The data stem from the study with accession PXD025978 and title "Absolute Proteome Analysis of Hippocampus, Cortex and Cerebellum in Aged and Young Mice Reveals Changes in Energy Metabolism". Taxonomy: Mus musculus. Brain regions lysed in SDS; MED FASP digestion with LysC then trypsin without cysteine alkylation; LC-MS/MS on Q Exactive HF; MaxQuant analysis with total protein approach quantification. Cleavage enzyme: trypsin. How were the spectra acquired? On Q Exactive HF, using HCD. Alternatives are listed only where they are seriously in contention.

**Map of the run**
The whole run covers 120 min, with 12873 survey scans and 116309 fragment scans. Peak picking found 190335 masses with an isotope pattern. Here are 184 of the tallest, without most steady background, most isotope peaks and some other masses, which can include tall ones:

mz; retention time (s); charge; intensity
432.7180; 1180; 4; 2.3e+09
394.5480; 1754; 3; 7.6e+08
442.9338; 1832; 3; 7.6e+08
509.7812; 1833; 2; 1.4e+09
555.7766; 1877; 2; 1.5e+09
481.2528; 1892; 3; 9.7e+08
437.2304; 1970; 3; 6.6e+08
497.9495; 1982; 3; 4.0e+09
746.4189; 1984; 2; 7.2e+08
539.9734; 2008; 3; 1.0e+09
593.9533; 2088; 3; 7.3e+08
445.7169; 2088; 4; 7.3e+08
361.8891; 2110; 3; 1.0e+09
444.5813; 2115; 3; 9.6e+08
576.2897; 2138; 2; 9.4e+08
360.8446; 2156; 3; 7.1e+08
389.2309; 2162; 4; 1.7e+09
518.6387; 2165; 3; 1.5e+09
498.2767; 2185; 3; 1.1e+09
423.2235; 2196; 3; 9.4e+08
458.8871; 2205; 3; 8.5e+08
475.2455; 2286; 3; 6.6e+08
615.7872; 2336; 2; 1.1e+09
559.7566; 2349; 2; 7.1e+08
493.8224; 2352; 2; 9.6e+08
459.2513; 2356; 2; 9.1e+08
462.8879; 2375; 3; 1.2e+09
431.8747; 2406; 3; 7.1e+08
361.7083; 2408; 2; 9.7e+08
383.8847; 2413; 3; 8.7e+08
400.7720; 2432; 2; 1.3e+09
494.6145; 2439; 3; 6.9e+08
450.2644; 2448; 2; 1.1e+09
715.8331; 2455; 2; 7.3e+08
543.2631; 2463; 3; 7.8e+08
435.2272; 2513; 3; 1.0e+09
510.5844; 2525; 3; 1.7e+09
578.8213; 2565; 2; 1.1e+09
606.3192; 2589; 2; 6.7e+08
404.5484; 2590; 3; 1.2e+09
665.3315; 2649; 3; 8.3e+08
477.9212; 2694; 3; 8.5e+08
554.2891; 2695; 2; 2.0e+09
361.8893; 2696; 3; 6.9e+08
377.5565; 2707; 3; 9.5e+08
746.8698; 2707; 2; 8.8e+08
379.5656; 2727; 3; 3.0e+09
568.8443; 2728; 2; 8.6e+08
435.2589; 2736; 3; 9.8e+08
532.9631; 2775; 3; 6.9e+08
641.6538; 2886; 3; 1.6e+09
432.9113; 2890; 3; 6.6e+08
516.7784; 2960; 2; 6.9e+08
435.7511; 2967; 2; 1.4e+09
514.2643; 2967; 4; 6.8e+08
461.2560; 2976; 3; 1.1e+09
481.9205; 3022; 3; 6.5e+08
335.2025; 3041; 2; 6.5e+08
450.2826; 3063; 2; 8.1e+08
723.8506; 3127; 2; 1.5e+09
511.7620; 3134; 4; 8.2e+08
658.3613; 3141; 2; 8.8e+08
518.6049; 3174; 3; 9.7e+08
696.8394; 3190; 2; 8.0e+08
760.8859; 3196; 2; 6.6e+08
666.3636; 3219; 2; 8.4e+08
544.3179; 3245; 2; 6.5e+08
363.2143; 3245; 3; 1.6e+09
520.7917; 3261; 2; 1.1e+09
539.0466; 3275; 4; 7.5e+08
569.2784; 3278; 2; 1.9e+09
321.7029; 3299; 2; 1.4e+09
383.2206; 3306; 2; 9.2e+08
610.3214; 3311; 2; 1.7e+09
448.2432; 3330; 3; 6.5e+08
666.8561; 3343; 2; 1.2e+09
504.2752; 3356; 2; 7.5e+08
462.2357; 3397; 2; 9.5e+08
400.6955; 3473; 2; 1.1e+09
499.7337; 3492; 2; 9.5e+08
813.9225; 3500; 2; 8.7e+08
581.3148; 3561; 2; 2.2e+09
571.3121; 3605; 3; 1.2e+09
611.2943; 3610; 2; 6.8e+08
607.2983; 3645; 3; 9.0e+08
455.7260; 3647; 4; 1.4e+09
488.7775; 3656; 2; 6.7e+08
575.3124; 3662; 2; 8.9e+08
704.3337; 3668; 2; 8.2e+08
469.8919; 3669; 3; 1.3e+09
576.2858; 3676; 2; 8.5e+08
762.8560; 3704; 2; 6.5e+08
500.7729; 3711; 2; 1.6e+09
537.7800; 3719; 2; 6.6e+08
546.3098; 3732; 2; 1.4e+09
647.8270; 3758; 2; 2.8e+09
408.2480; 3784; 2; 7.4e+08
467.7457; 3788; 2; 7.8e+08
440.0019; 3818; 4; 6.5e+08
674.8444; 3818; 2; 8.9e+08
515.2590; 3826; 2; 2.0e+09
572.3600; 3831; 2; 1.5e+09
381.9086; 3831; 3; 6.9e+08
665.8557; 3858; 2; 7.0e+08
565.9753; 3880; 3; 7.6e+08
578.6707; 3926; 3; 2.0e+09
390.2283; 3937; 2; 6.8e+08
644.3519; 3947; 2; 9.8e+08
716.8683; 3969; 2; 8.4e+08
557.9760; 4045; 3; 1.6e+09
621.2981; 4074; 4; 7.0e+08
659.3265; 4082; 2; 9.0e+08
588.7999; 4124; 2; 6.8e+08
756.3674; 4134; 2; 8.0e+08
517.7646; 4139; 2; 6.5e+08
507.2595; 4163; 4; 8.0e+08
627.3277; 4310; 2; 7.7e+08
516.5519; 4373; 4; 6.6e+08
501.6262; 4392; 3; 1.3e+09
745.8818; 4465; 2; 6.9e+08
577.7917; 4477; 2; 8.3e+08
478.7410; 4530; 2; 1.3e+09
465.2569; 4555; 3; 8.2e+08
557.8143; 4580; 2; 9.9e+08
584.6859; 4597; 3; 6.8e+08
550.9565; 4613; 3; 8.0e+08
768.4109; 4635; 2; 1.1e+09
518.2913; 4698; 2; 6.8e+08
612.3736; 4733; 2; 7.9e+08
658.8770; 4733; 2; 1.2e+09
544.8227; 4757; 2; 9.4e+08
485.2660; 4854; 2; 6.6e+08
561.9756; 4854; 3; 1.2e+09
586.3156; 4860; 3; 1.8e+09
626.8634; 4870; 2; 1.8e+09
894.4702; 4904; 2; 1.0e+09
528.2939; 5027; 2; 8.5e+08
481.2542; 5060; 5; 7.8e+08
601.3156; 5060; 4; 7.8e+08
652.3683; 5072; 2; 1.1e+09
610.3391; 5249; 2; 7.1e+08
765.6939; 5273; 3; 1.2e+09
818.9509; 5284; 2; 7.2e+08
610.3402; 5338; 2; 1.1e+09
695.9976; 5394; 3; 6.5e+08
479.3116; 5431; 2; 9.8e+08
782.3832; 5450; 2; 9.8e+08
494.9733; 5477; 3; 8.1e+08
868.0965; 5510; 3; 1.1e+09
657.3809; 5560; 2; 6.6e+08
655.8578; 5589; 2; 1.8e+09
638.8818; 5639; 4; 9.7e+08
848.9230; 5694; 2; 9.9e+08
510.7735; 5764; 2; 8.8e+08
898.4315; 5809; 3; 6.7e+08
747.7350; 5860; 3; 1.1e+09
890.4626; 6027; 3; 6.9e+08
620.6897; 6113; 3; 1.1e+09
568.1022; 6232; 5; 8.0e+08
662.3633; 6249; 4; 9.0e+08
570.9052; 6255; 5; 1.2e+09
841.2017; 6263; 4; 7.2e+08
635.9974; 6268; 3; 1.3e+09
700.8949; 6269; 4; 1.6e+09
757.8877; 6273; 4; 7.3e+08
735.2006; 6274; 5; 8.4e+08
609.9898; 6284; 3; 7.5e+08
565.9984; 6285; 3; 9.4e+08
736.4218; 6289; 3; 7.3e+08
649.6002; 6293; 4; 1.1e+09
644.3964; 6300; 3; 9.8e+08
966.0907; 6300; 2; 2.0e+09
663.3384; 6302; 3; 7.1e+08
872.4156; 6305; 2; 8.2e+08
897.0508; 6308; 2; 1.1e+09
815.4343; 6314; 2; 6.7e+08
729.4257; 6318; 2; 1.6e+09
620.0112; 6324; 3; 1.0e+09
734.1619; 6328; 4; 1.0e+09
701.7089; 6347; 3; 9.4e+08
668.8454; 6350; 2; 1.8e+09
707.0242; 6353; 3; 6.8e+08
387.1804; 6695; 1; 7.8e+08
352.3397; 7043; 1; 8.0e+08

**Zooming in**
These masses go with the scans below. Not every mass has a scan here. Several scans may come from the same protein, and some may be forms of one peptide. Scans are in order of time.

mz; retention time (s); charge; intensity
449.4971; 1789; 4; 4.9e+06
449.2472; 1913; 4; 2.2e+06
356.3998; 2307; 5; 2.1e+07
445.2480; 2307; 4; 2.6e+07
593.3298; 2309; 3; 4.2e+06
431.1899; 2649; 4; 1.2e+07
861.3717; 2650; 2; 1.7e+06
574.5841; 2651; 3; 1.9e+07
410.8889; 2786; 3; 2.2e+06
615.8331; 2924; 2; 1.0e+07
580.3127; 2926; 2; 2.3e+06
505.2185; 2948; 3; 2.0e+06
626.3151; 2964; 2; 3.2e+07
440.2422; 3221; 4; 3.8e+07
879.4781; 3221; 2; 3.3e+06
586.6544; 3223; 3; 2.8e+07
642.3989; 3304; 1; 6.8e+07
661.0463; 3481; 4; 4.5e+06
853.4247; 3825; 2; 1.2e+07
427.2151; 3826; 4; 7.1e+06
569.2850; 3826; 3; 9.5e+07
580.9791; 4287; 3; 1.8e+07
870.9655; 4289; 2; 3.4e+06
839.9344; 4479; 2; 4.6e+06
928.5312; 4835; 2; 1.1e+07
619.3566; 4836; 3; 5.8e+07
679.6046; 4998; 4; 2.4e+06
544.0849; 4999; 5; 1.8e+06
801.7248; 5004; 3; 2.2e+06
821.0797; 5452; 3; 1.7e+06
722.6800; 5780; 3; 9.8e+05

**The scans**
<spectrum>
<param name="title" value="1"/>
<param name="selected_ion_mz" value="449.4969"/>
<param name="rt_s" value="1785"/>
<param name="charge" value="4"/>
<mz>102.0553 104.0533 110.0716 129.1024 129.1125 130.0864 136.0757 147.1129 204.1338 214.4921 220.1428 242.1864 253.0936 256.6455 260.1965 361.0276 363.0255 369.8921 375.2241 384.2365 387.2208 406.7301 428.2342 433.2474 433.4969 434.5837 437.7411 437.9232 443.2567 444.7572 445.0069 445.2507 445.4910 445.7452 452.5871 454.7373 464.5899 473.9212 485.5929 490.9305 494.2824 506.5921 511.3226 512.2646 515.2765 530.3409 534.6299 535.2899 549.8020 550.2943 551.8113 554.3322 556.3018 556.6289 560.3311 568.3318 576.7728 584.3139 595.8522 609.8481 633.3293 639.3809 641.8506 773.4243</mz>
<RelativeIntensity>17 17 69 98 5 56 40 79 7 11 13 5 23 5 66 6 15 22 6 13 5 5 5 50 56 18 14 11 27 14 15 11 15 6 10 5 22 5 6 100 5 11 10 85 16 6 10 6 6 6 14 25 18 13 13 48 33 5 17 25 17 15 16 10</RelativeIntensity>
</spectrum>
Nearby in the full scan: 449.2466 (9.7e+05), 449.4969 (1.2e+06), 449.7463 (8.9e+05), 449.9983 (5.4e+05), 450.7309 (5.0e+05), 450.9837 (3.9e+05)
Peak labels: y1 +K (147.1129), y2 +L (260.1965), y3 +D (375.2241), y4++ +H (256.6455), b3 +LRN (384.2365), b4 +M (515.2765), b9++ (568.3318), b10++ +M[Oxidation] (641.8506), b10+++ (428.2342), b11+++ +H (473.9212), b12+++ +D (512.2646), y1-H2O (129.1024), y1-NH3 (130.0864), y2-H2O (242.1864), b10-NH3++ (633.3293), parent-CH4SO++++ (433.2474), immonium M (104.0533), immonium H (110.0716), immonium R (129.1125), parent-CH4SO++++ isotope (433.4969)
Likeliest peptide: LRNMLIRTHM[Oxidation]HDLK picked at isotope +1
Reliability: 0.95

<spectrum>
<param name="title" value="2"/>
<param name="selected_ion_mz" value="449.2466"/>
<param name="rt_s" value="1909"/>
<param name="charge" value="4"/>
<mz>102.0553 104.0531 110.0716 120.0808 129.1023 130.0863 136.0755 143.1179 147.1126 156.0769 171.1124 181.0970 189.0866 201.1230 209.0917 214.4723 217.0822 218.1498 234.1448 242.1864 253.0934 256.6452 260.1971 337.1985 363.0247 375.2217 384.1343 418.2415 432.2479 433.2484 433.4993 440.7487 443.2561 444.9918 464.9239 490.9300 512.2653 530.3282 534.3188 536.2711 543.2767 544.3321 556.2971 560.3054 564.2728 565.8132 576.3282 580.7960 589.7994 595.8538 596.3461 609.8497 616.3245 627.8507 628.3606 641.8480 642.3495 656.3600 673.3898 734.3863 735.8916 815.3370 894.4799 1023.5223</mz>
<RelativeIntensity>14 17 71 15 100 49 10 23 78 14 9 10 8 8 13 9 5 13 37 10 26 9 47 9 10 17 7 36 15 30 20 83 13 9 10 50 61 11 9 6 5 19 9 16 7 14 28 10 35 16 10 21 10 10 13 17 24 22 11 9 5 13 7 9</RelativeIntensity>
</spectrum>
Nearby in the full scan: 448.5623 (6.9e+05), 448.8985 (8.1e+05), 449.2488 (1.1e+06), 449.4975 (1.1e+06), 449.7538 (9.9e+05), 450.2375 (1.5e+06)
Peak labels: y1 +K (147.1126), y2 +L (260.1971), y3 +D (375.2217), y4++ +H (256.6452), b5 (628.3606), b10++ (641.8480), b12+++ +HD (512.2653), y1-H2O (129.1023), y1-NH3 (130.0863), y2-H2O (242.1864), parent-CH4SO++++ (433.2484), parent-NH3++++ (444.9918), immonium M (104.0531), immonium H (110.0716), parent-CH4SO++++ isotope (433.4993), b10++ isotope (642.3495)
Likeliest peptide: LRNMLIRTHM[Oxidation]HDLK
Reliability: 0.50
Not ruled out: LRNM[Oxidation]LIRTHMHDLK, probability 0.35

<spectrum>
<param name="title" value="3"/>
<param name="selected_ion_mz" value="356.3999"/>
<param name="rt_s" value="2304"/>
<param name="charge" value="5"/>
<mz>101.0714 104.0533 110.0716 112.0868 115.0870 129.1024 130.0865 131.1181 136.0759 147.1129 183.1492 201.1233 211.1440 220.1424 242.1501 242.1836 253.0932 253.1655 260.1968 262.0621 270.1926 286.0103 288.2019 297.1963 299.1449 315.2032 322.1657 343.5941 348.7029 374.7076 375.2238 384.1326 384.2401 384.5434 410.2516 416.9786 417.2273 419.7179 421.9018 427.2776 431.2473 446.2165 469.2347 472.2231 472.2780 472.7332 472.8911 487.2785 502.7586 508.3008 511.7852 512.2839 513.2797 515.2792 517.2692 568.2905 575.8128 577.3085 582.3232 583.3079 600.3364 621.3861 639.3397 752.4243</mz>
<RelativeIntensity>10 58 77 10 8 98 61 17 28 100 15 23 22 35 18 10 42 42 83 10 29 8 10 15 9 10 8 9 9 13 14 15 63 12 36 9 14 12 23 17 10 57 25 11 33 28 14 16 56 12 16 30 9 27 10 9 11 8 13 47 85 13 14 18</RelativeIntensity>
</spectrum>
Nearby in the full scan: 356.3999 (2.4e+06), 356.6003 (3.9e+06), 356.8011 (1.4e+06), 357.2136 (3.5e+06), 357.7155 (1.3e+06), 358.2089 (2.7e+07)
Peak labels: y1 +K (147.1129), y2 +L (260.1968), y3 +D (375.2238), y4 +H (512.2839), y5++ +M (322.1657), y9++ (575.8128), y10+++ +L (421.9018), b2 +LR (270.1926), b3 +N (384.2401), b4 +M (515.2792), y1-H2O (129.1024), y1-NH3 (130.0865), b2-NH3 (253.1655), a4 (487.2785), int MHD (384.1326), int IRTH (508.3008), immonium M (104.0533), immonium H (110.0716), immonium R-NH3 (112.0868)
Likeliest peptide: LRNMLIRTHMHDLK
Reliability: 0.99

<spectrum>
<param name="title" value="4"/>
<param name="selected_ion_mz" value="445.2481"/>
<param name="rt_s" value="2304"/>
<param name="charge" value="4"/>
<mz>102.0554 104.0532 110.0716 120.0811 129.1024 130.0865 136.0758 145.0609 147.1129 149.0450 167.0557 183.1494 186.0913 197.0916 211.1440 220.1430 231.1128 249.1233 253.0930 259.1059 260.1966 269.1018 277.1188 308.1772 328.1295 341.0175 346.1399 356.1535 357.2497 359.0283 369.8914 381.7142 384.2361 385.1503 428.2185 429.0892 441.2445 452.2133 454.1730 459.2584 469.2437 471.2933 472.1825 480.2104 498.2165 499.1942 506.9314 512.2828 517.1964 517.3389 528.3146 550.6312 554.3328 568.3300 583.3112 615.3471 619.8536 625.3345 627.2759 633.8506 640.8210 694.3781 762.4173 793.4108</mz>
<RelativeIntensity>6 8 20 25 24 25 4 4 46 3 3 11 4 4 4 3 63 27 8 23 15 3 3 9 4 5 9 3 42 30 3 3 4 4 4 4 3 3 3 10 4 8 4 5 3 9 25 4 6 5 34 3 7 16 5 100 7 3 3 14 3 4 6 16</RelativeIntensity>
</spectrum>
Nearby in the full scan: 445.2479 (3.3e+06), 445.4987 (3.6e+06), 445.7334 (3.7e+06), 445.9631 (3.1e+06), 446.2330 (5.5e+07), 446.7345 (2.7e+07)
Same neutral mass as scan 3, at another charge and at about the same time. Shared peaks include scan 3's b3, y1, y2 and y4.
Peak labels: y1 +K (147.1129), y2 +L (260.1966), y4 +HD (512.2828), b3 +LRN (384.2361), b9++ (568.3300), b10++ +M (633.8506), b12+++ +HD (506.9314), y1-H2O (129.1024), y1-NH3 (130.0865), b10-NH3++ (625.3345), immonium M (104.0532), immonium H (110.0716)
Likeliest peptide: LRNMLIRTHMHDLK
Reliability: 0.90
Likely interfering peptide: EFSGNPIK, 2+, precursor 446.23. Ions: b2 (277.1188), y3 (357.2497), y4 (471.2933), y5 (528.3146), y6 (615.3471), y7 (762.4173)

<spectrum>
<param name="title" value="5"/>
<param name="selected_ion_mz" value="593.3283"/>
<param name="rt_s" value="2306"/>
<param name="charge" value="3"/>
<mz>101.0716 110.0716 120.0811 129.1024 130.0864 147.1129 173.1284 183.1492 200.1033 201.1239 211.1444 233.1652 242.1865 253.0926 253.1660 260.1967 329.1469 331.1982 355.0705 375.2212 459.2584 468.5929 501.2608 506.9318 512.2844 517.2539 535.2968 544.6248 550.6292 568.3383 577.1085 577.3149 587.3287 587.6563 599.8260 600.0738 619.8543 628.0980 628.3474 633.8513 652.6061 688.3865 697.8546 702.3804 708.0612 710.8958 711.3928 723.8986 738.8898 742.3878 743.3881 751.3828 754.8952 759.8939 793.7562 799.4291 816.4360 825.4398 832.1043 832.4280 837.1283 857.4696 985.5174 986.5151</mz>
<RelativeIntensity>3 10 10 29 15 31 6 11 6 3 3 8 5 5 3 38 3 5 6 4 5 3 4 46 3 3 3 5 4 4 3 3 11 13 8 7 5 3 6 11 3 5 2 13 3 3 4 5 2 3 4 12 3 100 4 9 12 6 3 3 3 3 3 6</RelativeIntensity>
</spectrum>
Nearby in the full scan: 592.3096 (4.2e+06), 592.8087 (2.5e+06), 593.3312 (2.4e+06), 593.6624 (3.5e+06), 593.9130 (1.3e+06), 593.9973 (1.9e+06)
Same neutral mass as scan 3, at another charge and at about the same time. The peaks in common include scan 3's y1, y2, y3 and y4.
Peak labels: y1 +K (147.1129), y2 +L (260.1967), y3 +D (375.2212), y4 +H (512.2844), y12++ (754.8952), b10++ (633.8513), b11++ +H (702.3804), b12++ +D (759.8939), b13++ +L (816.4360), y1-H2O (129.1024), y1-NH3 (130.0864), y2-H2O (242.1865), b2-NH3 (253.1660), b12-NH3++ (751.3828), parent-H2O+++ (587.3287), parent-NH3+++ (587.6563), int HD (253.0926), immonium H (110.0716)
Likeliest peptide: LRNMLIRTHMHDLK
Reliability: 0.90

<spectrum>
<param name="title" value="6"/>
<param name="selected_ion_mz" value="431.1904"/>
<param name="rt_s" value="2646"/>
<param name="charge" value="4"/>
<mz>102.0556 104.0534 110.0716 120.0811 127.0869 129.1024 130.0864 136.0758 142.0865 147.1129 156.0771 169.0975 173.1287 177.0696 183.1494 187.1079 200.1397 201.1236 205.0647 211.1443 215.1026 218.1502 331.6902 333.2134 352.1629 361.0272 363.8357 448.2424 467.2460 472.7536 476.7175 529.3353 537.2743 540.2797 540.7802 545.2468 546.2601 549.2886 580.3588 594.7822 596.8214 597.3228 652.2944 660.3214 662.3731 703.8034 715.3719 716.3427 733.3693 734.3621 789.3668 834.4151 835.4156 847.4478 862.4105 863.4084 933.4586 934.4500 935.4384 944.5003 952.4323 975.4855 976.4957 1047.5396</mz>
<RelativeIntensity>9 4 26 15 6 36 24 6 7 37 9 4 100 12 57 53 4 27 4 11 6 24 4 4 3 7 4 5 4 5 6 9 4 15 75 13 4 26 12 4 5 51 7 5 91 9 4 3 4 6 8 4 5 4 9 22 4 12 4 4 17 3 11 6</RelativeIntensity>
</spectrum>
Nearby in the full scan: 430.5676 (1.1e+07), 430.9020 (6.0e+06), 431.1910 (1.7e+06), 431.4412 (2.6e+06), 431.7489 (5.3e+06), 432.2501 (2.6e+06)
Peak labels: y1 +H (156.0771), y5 (660.3214), y6 +E (789.3668), y7 +Y (952.4323), y7++ (476.7175), y8++ +H (545.2468), y8+++ (363.8357), y9++ +V (594.7822), y10++ +D (652.2944), y11++ +C (703.8034), b2 +DV (215.1026), a2 (187.1079), immonium E (102.0556), immonium H (110.0716), immonium Y (136.0758)
Likeliest peptide: DVTCDVHYENYRAH
Reliability: 0.99

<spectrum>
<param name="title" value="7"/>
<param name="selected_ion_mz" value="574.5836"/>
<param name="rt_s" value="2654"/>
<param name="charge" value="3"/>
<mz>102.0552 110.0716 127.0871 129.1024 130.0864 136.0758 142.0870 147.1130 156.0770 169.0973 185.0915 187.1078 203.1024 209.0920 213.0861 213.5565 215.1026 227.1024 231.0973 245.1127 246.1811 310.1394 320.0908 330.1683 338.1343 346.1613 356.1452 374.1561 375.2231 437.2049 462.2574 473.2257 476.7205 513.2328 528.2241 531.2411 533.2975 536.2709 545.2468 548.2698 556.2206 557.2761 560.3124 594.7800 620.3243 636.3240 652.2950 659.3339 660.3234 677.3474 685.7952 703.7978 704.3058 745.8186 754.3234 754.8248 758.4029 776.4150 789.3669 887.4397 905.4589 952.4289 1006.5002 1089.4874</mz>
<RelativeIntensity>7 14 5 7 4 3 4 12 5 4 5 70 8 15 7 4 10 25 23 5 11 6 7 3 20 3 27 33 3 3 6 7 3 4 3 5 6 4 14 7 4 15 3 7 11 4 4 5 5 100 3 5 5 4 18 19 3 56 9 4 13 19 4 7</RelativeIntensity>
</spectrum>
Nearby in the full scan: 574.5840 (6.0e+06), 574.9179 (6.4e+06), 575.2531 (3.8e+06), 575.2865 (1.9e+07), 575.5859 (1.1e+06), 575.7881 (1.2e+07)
The same neutral mass as scan 6, in a different charge state and at about the same time. The peaks in common include that scan's y5, y6, y7, y7++, y8++, y9++, y10++ and y11++.
Peak labels: y1 +H (156.0770), y5 (660.3234), y6 +E (789.3669), y7 +Y (952.4289), y7++ (476.7205), y8 +H (1089.4874), y8++ (545.2468), y9++ +V (594.7800), y10++ +D (652.2950), y11++ +C (703.7978), y12++ +T (754.3234), b2 +DV (215.1026), a2 (187.1078), int TCD (320.0908), immonium E (102.0552), immonium H (110.0716), immonium Y (136.0758), y11++ isotope (704.3058), y12++ isotope (754.8248)
Likeliest peptide: DVTCDVHYENYRAH
Reliability: 0.99

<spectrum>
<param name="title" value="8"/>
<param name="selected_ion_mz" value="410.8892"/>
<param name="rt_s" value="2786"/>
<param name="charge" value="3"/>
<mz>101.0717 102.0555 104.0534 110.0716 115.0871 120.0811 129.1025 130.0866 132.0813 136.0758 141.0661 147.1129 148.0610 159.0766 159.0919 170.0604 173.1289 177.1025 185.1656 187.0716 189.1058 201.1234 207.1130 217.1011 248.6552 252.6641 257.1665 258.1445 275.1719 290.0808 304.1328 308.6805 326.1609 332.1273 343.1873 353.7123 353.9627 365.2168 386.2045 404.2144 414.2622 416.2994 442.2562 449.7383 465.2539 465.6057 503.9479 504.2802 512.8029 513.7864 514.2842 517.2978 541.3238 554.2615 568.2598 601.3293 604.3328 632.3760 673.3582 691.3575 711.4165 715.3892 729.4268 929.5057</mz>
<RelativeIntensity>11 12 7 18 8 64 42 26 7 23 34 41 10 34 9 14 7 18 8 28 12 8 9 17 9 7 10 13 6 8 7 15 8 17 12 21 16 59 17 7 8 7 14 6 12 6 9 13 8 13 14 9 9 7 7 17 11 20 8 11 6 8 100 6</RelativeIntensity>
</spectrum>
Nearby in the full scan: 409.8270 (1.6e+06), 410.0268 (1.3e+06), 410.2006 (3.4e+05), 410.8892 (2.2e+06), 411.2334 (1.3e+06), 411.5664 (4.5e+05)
Peak labels: y1 +K (147.1129), y3 +IR (416.2994), y5 +SE (632.3760), y6 +P (729.4268), y6++ (365.2168), b2 +AD (187.0716), b3 +C (290.0808), y1-H2O (129.1025), y1-NH3 (130.0866), y6-H2O (711.4165), y9-NH3++ (514.2842), a2 (159.0766), int DCL (332.1273), immonium E (102.0555)
Likeliest peptide: ADCLVPSEIRK
Reliability: 0.99

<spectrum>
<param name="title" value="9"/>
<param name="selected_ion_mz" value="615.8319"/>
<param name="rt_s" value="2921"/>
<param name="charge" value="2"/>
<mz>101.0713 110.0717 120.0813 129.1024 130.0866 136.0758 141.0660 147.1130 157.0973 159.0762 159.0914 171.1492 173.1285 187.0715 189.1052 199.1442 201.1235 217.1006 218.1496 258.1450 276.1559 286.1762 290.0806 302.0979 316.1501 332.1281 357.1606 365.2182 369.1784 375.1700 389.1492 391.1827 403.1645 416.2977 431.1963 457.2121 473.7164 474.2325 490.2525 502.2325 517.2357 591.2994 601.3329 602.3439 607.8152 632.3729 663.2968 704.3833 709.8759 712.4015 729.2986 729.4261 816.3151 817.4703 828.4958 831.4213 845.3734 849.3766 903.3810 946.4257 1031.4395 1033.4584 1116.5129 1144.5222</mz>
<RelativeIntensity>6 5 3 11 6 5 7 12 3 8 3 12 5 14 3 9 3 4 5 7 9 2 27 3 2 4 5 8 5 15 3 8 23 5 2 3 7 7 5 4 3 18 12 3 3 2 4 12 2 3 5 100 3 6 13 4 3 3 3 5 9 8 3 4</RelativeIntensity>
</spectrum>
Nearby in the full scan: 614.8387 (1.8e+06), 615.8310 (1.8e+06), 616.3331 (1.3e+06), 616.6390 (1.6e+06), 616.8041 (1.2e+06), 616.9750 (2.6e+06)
Same neutral mass as scan 8, in a different charge state, but 2 min later. The peaks in common include scan 8's b2, b3, y1, y3, y5, y6 and y6++.
Peak labels: y1 +K (147.1130), y3 +IR (416.2977), y5 +SE (632.3729), y6 +P (729.4261), y6++ (365.2182), y7 +V (828.4958), b2 +AD (187.0715), b3 +C (290.0806), b4 +L (403.1645), b5 +V (502.2325), y1-H2O (129.1024), y1-NH3 (130.0866), y6-NH3 (712.4015), a2 (159.0762), a4 (375.1700), int CL-CO (189.1052), int CL (217.1006), int DCL (332.1281), int DCLV (431.1963)
Likeliest peptide: ADCLVPSEIRK
Reliability: 0.99

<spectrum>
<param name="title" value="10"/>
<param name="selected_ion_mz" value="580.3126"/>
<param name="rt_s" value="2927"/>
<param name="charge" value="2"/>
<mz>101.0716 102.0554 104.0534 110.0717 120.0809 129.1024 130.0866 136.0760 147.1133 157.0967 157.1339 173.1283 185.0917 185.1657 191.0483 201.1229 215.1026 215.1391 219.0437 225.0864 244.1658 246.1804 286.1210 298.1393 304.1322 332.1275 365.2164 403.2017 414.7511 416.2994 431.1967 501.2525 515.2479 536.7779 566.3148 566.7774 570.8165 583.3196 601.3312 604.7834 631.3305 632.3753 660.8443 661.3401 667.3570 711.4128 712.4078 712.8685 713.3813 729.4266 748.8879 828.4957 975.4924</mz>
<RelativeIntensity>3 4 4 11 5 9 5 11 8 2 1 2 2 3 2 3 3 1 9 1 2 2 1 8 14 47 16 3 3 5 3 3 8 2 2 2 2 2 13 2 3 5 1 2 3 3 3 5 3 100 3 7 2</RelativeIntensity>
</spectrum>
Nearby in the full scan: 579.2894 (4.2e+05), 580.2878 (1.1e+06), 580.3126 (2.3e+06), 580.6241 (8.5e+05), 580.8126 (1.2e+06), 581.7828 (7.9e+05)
Relative to scan 8, the neutral mass is about 71.04 Da lighter. The peaks in common include scan 8's y1, y3, y5, y6 and y6++. Shifted by that mass: that scan's b3 to 219.0437 (b2 here).
Peak labels: y1 +K (147.1133), y3 +IR (416.2994), y5 +SE (632.3753), y6 +P (729.4266), y6++ (365.2164), y7 +V (828.4957), y7++ (414.7511), b2 +DC (219.0437), b3 +L (332.1275), b4 +V (431.1967), y1-H2O (129.1024), y1-NH3 (130.0866), y6-H2O (711.4128), a2 (191.0483), a3 (304.1322), a4 (403.2017), int PS-CO (157.0967), int PS (185.0917), int PSEIR (583.3196), immonium E (102.0554)
Likeliest peptide: DCLVPSEIRK
Reliability: 0.99

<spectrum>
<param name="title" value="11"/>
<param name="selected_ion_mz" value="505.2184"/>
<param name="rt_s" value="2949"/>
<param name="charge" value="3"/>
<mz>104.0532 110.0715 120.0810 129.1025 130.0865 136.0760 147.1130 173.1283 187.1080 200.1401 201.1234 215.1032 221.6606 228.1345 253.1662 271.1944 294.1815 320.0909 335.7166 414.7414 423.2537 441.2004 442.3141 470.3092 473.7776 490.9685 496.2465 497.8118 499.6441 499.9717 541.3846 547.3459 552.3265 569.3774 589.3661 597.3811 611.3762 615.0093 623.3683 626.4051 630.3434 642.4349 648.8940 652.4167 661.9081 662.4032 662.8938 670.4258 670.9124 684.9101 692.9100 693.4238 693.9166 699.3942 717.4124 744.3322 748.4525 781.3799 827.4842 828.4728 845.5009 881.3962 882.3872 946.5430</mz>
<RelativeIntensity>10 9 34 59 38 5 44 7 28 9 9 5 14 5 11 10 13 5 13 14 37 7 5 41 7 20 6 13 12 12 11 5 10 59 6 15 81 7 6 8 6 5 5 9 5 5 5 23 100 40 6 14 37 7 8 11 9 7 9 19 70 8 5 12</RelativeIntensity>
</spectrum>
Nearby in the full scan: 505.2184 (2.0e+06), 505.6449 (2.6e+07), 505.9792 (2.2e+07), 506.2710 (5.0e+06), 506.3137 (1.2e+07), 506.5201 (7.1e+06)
Relative to scan 7, the neutral mass is about 208.10 Da lighter. The peaks in common include scan 7's b2. Shifted by that mass, divided by the ion's charge: that scan's y7 to 744.3322 (y5 here), y8 to 881.3962 (y6 here), y8++ to 441.2004 (y6++ here).
Peak labels: y5 (744.3322), y6 +H (881.3962), y6++ (441.2004), b2 +DV (215.1032), a2 (187.1080), immonium H (110.0715), immonium Y (136.0760)
Likeliest peptide: DVTCDVHYENYR
Reliability: 0.90
Likely interfering peptide: LRTVVTPARVQFK, 3+, precursor 505.64. Ions: y1 (147.1130), y2 (294.1815), b4 (470.3092), b5 (569.3774), b6 (670.4258), y7 (845.5009), y8 (946.5430)

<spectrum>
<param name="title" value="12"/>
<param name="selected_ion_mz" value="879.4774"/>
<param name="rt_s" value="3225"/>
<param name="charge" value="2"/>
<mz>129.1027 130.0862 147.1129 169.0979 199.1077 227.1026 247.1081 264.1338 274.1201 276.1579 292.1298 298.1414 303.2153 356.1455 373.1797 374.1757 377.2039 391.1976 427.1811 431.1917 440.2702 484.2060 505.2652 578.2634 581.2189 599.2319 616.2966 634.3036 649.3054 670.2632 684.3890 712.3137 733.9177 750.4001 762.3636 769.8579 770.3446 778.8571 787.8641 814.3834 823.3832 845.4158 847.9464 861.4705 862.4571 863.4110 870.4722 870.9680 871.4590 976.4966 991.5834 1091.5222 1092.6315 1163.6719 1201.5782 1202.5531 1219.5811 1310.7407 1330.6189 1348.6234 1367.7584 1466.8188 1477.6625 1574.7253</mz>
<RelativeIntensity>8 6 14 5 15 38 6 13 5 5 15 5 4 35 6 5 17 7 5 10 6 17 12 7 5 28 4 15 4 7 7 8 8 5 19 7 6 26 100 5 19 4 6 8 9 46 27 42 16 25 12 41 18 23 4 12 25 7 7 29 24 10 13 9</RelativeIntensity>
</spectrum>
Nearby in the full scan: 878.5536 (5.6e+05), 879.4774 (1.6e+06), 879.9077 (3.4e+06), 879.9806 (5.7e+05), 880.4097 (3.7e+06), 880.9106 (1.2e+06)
Peak labels: y1 +K (147.1129), y2 +R (303.2153), y3 +H (440.2702), y8 (991.5834), y9 +T (1092.6315), y10 +A (1163.6719), y11 +F (1310.7407), y12 +G (1367.7584), y12++ (684.3890), y13 +V (1466.8188), y13++ (733.9177), b2 +QY (292.1298), b3 +V (391.1976), y1-H2O (129.1027), y1-NH3 (130.0862), y7-NH3 (861.4705), b2-H2O (274.1201), b3-NH3 (374.1757), b4-NH3 (431.1917), b5-NH3 (578.2634), b6-NH3 (649.3054), b8-H2O (862.4571), a2 (264.1338), parent-H2O++ (870.4722), parent-NH3++ (870.9680)
Likeliest peptide: QYVGFATLPNQVHRK
Reliability: 0.99

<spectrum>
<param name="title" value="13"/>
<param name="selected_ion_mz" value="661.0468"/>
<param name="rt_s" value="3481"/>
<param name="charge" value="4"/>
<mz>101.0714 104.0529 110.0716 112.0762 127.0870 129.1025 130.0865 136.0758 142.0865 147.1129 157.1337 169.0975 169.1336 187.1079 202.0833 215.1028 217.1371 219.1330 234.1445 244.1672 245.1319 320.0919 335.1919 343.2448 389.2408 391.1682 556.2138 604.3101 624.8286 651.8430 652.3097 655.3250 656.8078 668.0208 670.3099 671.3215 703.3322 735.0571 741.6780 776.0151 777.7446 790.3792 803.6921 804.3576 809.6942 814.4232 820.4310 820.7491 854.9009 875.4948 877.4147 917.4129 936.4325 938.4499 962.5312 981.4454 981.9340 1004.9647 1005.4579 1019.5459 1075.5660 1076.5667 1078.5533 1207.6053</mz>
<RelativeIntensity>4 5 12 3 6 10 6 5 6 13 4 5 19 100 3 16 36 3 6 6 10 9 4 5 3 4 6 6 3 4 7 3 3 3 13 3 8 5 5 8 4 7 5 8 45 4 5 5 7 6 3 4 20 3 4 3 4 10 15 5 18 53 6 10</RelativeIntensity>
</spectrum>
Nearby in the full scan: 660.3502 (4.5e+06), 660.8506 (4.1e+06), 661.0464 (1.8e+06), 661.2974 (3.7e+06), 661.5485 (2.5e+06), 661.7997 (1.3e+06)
Relative to scan 6, this peptide measures about 919.43 Da heavier. Shared peaks include that scan's b2. Moved by the same mass, divided by the ion's charge: scan 6's y7++ to 936.4325 (y15++ here), y8++ to 1004.9647 (y16++ here), y8+++ to 670.3099 (y16+++ here).
Peak labels: y1 +K (147.1129), y2 +S (234.1445), y3 +T (335.1919), y8 (938.4499), y13++ (790.3792), y14++ +E (854.9009), y15++ +Y (936.4325), y16++ +H (1004.9647), y16+++ (670.3099), y17+++ +V (703.3322), y18+++ +D (741.6780), y19+++ +C (776.0151), y20+++ +T (809.6942), b2 +DV (215.1028), y1-H2O (129.1025), y1-NH3 (130.0865), a2 (187.1079), int TCD (320.0919), immonium Q (101.0714), immonium M (104.0529), immonium H (110.0716), immonium Y (136.0758), y16++ isotope (1005.4579)
Likeliest peptide: DVTCDVHYENYRAHCIQQMTSK
Reliability: 0.99

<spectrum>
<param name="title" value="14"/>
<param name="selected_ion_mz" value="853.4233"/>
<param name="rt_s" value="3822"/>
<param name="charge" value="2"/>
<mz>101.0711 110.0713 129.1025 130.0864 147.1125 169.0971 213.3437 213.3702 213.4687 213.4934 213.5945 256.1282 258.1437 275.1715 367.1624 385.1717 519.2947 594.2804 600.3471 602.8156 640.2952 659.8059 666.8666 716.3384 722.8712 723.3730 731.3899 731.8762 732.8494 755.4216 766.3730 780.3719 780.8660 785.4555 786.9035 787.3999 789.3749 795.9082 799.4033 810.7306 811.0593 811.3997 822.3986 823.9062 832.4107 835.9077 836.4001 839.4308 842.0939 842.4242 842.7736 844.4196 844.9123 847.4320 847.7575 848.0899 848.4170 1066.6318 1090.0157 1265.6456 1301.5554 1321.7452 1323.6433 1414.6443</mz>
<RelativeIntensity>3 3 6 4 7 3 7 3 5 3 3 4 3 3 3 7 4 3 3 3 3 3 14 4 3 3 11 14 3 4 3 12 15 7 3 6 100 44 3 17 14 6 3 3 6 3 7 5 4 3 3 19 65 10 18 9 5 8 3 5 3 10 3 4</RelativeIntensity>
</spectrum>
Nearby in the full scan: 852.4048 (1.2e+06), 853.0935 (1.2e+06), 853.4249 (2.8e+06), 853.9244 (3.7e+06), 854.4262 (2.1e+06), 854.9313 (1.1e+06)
Peak labels: y1 +K (147.1125), y2 +Q (275.1715), y4 +ML (519.2947), y10++ (666.8666), y11++ +E (731.3899), y12++ +E (795.9082), b6 (799.4033), b9++ +MQE (594.2804), b10++ +M (659.8059), b11++ +L (716.3384), b12++ +Q (780.3719), y1-H2O (129.1025), y1-NH3 (130.0864), y2-NH3 (258.1437), y11-NH3++ (722.8712), y12-H2O++ (786.9035), y12-NH3++ (787.3999), b10-NH3 (1301.5554), b11-NH3 (1414.6443), parent-H2O++ (844.4196), parent-NH3++ (844.9123), immonium Q (101.0711), y11-NH3++ isotope (723.3730)
Likeliest peptide: DEELRRMQEMLQK
Reliability: 0.99

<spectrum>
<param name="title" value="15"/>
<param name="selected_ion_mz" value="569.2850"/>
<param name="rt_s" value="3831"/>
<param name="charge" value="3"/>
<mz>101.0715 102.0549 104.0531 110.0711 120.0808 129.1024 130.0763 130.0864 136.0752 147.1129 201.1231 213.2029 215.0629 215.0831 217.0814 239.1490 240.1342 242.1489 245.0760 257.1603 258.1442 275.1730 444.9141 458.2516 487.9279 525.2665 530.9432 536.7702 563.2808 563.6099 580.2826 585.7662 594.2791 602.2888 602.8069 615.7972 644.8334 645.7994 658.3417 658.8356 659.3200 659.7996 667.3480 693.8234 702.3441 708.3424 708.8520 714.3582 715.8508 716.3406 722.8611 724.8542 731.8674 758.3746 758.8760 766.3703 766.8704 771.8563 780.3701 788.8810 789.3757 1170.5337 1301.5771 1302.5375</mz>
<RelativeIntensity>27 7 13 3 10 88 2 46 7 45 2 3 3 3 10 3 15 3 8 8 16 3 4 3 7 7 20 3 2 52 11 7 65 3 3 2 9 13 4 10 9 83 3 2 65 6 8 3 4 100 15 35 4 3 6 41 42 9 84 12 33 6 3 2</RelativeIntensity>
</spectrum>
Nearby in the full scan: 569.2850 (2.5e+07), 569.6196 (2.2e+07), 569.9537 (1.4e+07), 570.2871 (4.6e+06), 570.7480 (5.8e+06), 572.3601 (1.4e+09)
The same neutral mass as scan 14, in a different charge state and at about the same time. Shared peaks include that scan's b9++, b10++, b11++, b12++, y1 and y2.
Peak labels: y1 +K (147.1129), y2 +Q (275.1730), y10+++ (444.9141), y11+++ +E (487.9279), y12+++ +E (530.9432), b2 +DE (245.0760), b9++ (594.2791), b10++ +M (659.7996), b11++ +L (716.3406), b12++ +Q (780.3701), y1-H2O (129.1024), y1-NH3 (130.0864), y2-H2O (257.1603), y2-NH3 (258.1442), b9-NH3 (1170.5337), b9-NH3++ (585.7662), b12-NH3++ (771.8563), a2 (217.0814), parent-H2O+++ (563.2808), parent-NH3+++ (563.6099), int LQ (242.1489), immonium Q (101.0715), immonium E (102.0549), immonium M (104.0531)
Likeliest peptide: DEELRRMQEMLQK
Reliability: 0.90

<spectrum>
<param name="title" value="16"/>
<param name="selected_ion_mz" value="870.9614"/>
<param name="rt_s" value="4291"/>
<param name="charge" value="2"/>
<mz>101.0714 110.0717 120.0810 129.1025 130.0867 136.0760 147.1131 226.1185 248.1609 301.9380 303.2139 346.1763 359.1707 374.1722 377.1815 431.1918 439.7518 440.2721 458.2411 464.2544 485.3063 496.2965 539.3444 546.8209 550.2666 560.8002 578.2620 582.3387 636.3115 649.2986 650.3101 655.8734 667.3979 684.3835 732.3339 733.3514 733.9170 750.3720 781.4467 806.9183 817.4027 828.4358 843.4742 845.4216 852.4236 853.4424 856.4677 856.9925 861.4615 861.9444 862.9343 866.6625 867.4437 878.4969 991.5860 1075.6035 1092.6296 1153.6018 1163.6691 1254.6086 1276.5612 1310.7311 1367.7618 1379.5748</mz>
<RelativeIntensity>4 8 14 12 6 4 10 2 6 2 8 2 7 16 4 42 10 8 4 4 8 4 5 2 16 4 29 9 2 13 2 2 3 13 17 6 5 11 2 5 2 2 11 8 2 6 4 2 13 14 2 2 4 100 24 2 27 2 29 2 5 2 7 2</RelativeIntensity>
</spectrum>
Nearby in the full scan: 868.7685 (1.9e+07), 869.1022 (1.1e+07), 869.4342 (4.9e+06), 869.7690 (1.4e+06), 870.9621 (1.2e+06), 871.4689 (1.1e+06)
Against scan 12, the neutral mass is about 17.03 Da lighter. Recurring here: that scan's y3, y8, y9, y10, y11, y12, y12++ and y13++. Shifted by that mass: that scan's b3 to 374.1722.
Peak labels: y1 +K (147.1131), y2 +R (303.2139), y3 +H (440.2721), y4 +V (539.3444), y5 +Q (667.3979), y6 +N (781.4467), y7 +P (878.4969), y7++ (439.7518), y8 +L (991.5860), y8++ (496.2965), y9 +T (1092.6296), y9++ (546.8209), y10 +A (1163.6691), y10++ (582.3387), y11 +F (1310.7311), y11++ (655.8734), y12 +G (1367.7618), y12++ (684.3835), y13++ +V (733.9170), b3 +[Gln->pyro-Glu]-QYV (374.1722), b4 +G (431.1918), b5 +F (578.2620), b6 +A (649.2986), y1-H2O (129.1025), y1-NH3 (130.0867), y7-NH3 (861.4615), y9-NH3 (1075.6035), b7-H2O (732.3339), b8-H2O (845.4216), a3 (346.1763), a5 (550.2666), int GFAT (377.1815), immonium Q (101.0714), immonium H (110.0717), immonium F (120.0810), immonium Y (136.0760)
Likeliest peptide: [Gln->pyro-Glu]-QYVGFATLPNQVHRK
Reliability: 0.99

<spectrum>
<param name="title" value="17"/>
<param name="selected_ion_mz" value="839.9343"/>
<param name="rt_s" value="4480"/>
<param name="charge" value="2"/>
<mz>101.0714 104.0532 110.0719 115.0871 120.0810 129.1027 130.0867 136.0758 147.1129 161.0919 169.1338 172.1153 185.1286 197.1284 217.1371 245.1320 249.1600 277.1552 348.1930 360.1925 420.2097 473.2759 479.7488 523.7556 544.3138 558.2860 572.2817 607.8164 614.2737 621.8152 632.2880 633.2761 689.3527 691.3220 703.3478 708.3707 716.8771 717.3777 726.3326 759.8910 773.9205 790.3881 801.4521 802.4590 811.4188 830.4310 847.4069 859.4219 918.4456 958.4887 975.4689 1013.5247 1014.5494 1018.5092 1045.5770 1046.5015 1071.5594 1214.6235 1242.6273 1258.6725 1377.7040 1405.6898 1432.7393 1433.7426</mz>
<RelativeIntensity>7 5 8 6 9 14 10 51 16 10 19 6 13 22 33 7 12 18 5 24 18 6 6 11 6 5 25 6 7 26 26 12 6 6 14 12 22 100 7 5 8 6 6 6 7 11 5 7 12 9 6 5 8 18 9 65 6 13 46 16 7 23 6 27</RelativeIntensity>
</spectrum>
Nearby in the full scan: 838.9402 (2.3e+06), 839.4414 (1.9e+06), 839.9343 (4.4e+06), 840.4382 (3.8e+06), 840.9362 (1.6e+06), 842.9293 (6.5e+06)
Peak labels: y2 +AA (161.0919), y16++ (811.4188), b6 (691.3220), b7 +V (790.3881), b8 +G (847.4069), b9 +A (918.4456), b10 +G (975.4689), b11 +A (1046.5015), b11++ (523.7556), b12++ +P (572.2817), b13 +V (1242.6273), b13++ (621.8152), b14 +Y (1405.6898), b14++ (703.3478), b15++ +L (759.8910), a11 (1018.5092), a13 (1214.6235), int YLA (348.1930), int PVY (360.1925), int PVYL (473.2759), int PVYLA (544.3138), immonium Y (136.0758)
Likeliest peptide: GNYAERVGAGAPVYLAA
Reliability: 0.99

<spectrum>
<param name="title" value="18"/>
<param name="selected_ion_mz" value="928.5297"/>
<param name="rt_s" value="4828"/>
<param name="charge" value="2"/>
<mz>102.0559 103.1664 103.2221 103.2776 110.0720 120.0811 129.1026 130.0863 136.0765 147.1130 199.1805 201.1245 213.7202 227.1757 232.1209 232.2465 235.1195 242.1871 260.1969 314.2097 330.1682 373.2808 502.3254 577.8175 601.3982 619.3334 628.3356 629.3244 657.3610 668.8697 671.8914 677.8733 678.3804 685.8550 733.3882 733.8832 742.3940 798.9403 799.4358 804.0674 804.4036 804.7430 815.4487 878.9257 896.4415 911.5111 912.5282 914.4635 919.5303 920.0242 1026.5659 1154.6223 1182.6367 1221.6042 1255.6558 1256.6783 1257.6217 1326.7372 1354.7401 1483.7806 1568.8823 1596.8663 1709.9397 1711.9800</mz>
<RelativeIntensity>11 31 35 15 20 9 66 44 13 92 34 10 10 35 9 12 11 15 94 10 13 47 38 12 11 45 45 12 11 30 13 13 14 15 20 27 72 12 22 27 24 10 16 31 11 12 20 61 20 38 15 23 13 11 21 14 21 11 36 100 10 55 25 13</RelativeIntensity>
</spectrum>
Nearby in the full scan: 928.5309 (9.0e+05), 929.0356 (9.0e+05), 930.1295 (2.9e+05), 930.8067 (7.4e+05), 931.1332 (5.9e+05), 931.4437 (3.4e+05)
Peak labels: y1 +K (147.1130), y2 +L (260.1969), y3 +I (373.2808), y4 +E (502.3254), y5 +V (601.3982), y11++ (671.8914), y14++ +SAE (815.4487), b2 +LL (227.1757), b3 +S (314.2097), b7 (799.4358), b8 +I (912.5282), b9 +N (1026.5659), b10 +Q (1154.6223), b10++ (577.8175), b11 +T (1255.6558), b11++ (628.3356), b12 +V (1354.7401), b12++ (677.8733), b13 +E (1483.7806), b13++ (742.3940), b14 +I (1596.8663), b14++ (798.9403), b15 +L (1709.9397), y1-H2O (129.1026), y1-NH3 (130.0863), y2-H2O (242.1871), b11-H2O++ (619.3334), b12-H2O++ (668.8697), b13-H2O++ (733.3882), b13-NH3++ (733.8832), a2 (199.1805), a12 (1326.7372), parent-H2O++ (919.5303), parent-NH3++ (920.0242), int LS (201.1245), int TVE (330.1682), immonium E (102.0559), b12++ isotope (678.3804)
Likeliest peptide: LLSAEERINQTVEILK
Reliability: 0.99

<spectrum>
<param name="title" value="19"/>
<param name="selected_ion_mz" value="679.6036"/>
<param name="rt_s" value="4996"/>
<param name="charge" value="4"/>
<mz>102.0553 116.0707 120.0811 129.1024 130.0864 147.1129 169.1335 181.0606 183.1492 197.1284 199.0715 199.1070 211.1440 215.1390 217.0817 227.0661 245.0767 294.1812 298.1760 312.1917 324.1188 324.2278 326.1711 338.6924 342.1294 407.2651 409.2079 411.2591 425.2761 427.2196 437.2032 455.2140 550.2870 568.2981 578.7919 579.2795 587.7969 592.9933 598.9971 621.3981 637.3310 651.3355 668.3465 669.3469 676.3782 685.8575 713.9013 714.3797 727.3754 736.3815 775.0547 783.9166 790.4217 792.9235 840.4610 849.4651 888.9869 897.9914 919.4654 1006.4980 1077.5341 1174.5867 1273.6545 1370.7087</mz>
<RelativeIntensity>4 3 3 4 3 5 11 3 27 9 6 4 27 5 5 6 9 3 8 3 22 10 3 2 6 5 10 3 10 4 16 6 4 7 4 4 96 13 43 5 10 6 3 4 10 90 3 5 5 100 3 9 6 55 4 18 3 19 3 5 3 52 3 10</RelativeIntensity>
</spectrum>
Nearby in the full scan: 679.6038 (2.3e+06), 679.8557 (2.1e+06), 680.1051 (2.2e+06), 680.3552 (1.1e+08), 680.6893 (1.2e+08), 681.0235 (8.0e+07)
Peak labels: none
Likeliest peptide: unidentified
Some peaks fit a peptide that may have been co-isolated: EDPLLTPVPASENPFREK, 3+, precursor 680.36. Ions: y1 (147.1129), b2 (245.0767), b3 (342.1294), b4 (455.2140), b5 (568.2981), b6 (669.3469), y5 (676.3782), y6 (790.4217), y7 (919.4654), y8 (1006.4980), y9 (1077.5341), y10 (1174.5867), y11 (1273.6545), y12 (1370.7087)

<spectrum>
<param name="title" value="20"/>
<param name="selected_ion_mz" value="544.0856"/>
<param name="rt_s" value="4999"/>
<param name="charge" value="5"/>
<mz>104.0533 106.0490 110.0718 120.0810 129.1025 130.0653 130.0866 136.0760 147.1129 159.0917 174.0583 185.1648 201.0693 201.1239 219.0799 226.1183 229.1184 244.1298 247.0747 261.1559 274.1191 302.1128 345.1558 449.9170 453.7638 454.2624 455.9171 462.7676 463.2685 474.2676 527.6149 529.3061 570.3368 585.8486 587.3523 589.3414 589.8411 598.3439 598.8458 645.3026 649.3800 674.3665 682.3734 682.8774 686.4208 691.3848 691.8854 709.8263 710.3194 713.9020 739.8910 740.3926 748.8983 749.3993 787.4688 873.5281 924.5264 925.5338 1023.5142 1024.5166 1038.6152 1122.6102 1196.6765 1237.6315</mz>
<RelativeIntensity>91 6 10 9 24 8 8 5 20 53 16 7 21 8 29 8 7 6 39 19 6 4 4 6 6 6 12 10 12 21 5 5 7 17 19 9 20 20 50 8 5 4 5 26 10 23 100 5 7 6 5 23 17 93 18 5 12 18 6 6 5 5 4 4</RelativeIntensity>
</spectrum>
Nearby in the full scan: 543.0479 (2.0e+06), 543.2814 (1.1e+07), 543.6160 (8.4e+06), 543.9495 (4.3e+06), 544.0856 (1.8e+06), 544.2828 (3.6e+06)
Peak labels: y1 +K (147.1129), y11++ (645.3026), y12++ +E (709.8263), b11++ (649.3800), b12++ +E (713.9020), y1-H2O (129.1025), y1-NH3 (130.0866), b2-NH3++ (120.0810), immonium H (110.0718), immonium Y (136.0760), immonium W (159.0917)
Likeliest peptide: VRGRLYPWGIVEVENQAHCDFVK picked at isotope +1
Reliability: 0.45
Not ruled out: something else, probability 0.55

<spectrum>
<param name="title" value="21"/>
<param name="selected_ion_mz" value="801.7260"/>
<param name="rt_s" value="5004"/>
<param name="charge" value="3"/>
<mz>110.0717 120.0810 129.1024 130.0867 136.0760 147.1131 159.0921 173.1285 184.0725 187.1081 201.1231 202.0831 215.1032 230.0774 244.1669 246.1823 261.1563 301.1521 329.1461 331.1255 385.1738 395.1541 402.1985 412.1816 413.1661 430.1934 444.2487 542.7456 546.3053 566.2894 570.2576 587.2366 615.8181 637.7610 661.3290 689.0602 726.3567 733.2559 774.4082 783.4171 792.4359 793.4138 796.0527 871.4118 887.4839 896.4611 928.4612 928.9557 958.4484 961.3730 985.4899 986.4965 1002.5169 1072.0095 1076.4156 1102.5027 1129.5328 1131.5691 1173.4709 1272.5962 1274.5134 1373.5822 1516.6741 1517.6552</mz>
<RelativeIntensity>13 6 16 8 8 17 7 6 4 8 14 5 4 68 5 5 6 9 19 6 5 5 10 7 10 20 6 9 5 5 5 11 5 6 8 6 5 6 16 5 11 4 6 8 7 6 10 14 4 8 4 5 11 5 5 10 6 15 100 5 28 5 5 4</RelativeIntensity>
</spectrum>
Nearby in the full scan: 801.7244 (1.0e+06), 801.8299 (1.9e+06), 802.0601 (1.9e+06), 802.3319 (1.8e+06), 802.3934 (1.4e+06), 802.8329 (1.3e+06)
Peak labels: y1 +K (147.1131), y2 +N (261.1563), y4 +RE (546.3053), y5 +D (661.3290), y6 +L (774.4082), y7 +I (887.4839), y7++ (444.2487), y8 +D (1002.5169), y9 +E (1131.5691), y9++ (566.2894), y10++ +V (615.8181), b7 (871.4118), b8 +S (958.4484), b10 +SG (1102.5027), b12 +AV (1272.5962), b14 +ED (1516.6741), b19++ (1072.0095), y1-H2O (129.1024), y1-NH3 (130.0867), y8-NH3 (985.4899), y18-NH3++ (986.4965), b10-H2O++ (542.7456), parent-NH3+++ (796.0527), immonium W (159.0921)
Likeliest peptide: [Acetyl]-ADWTRAQSSGAVEDILDRENK
Reliability: 0.99

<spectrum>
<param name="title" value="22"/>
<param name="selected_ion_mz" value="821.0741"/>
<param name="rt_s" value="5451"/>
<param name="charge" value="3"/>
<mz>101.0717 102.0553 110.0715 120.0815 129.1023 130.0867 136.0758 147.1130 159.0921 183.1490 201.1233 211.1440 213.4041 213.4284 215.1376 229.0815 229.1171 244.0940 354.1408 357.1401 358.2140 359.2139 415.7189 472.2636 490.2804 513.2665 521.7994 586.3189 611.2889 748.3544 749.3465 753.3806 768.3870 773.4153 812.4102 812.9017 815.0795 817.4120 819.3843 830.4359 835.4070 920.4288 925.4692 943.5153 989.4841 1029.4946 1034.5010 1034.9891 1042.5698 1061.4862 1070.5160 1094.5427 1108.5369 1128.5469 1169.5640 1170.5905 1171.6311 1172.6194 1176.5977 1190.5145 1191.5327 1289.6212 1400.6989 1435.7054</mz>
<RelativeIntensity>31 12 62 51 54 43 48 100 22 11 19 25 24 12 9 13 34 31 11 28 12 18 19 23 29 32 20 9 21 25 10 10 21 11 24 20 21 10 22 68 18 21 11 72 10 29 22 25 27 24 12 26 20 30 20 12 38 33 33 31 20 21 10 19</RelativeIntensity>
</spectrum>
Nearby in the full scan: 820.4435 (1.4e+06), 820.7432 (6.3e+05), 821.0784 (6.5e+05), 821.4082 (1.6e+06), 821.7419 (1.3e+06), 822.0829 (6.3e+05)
Peak labels: y1 +K (147.1130), y5 (611.2889), y6 +H (748.3544), y7 +A (819.3843), y9 +NQ (1061.4862), y10 +E (1190.5145), b4 (490.2804), b6 +PW (773.4153), b7 +G (830.4359), b7++ (415.7189), b8 +I (943.5153), b8++ (472.2636), b9 +V (1042.5698), b9++ (521.7994), b10 +E (1171.6311), b10++ (586.3189), b16++ (925.4692), b18++ +CD (1034.5010), y1-H2O (129.1023), y1-NH3 (130.0867), y15-H2O++ (835.4070), b7-H2O (812.4102), b14-NH3++ (812.9017), parent-NH3+++ (815.0795), int VE-CO (201.1233), int VE (229.1171), int EN (244.0940), immonium Q (101.0717), immonium E (102.0553), immonium H (110.0715), immonium F (120.0815), immonium Y (136.0758), immonium W (159.0921)
Likeliest peptide: GRLYPWGIVEVENQAHCDFVK picked at isotope +1
Reliability: 0.85
Not ruled out: something else, probability 0.15

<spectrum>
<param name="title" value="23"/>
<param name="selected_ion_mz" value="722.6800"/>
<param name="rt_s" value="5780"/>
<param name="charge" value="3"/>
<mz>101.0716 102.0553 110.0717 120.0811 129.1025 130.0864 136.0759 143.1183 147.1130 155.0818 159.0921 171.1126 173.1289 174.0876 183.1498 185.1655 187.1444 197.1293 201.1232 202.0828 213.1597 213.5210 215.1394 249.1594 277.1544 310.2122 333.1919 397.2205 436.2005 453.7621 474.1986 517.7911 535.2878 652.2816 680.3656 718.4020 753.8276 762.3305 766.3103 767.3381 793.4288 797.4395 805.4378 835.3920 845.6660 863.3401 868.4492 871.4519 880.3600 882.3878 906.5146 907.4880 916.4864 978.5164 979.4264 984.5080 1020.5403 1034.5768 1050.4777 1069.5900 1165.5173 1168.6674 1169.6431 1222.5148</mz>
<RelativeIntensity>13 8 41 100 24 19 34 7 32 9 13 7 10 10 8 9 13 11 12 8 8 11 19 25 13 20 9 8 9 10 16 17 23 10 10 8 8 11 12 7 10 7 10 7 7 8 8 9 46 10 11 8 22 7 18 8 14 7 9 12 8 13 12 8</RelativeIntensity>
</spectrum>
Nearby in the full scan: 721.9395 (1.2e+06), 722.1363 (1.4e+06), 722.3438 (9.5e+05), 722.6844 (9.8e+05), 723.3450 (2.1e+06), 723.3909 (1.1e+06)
Peak labels: y1 +K (147.1130), y2 +W (333.1919), y3 +C (436.2005), y5 +SE (652.2816), y6 +N (766.3103), y7 +N (880.3600), y8 +V (979.4264), y9 +A (1050.4777), y11 +GD (1222.5148), y14++ +PGF (762.3305), b2 +LT (215.1394), b8 (797.4395), y1-H2O (129.1025), y1-NH3 (130.0864), y7-NH3 (863.3401), y14-NH3++ (753.8276), b2-H2O (197.1293), b3-H2O (310.2122), a2 (187.1444), int AV-CO (143.1183), int PG (155.0818), int AV (171.1126), int NS-CO (174.0876), int IV-CO (185.1655), int NS (202.0828), int IV (213.1597), int PGFGD (474.1986), immonium E (102.0553), immonium F (120.0811), immonium W (159.0921)
Likeliest peptide: LTIVDTPGFGDAVNNSECWK
Reliability: 0.99

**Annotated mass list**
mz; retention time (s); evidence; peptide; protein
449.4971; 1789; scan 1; LRNMLIRTHM[Oxidation]HDLK picked at isotope +1; Septin5
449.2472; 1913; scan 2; LRNMLIRTHM[Oxidation]HDLK (site uncertain); Septin5
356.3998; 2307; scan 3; LRNMLIRTHMHDLK; Septin5
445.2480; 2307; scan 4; LRNMLIRTHMHDLK; Septin5
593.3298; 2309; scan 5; LRNMLIRTHMHDLK; Septin5
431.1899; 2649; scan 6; DVTCDVHYENYRAH; Septin5
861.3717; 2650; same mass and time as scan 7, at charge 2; DVTCDVHYENYRAH; Septin5
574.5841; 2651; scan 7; DVTCDVHYENYRAH; Septin5
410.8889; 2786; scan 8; ADCLVPSEIRK; Septin5
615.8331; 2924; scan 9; ADCLVPSEIRK; Septin5
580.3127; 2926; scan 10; DCLVPSEIRK; Septin5
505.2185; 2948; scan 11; DVTCDVHYENYR; Septin5
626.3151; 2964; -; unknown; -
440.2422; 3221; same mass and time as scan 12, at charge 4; QYVGFATLPNQVHRK; Septin5
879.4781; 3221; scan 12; QYVGFATLPNQVHRK; Septin5
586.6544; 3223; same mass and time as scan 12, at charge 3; QYVGFATLPNQVHRK; Septin5
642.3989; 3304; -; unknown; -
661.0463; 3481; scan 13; DVTCDVHYENYRAHCIQQMTSK; Septin5
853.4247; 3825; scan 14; DEELRRMQEMLQK; Septin5
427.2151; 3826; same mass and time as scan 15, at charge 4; DEELRRMQEMLQK; Septin5
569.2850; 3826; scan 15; DEELRRMQEMLQK; Septin5
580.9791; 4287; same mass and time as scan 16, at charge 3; [Gln->pyro-Glu]-QYVGFATLPNQVHRK; Septin5
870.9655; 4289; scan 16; [Gln->pyro-Glu]-QYVGFATLPNQVHRK; Septin5
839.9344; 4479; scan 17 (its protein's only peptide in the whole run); GNYAERVGAGAPVYLAA; H2aj (rests on one peptide)
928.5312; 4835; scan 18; LLSAEERINQTVEILK; Septin5
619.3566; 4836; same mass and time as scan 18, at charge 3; LLSAEERINQTVEILK; Septin5
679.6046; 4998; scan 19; unknown; -
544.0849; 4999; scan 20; VRGRLYPWGIVEVENQAHCDFVK picked at isotope +1 (only a guess); Septin5, if the peptide is right
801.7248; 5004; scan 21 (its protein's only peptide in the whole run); [Acetyl]-ADWTRAQSSGAVEDILDRENK; Bet1l (rests on one peptide)
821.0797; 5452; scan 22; GRLYPWGIVEVENQAHCDFVK picked at isotope +1; Septin5
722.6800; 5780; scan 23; LTIVDTPGFGDAVNNSECWK; Septin5

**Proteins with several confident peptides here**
- Scans 1, 2, 3, 4, 5, 6, 7, 8, 9, 10, 11, 12, 13, 14, 15, 16, 18, 22 and 23: 11 peptides of Septin-5 (Septin5, Q9Z2Q6). These scans cover residues 23-37, 75-90, 104-123, 191-201, 262-318 and 349-361 of its 369 residues. Scan 20 may belong here too.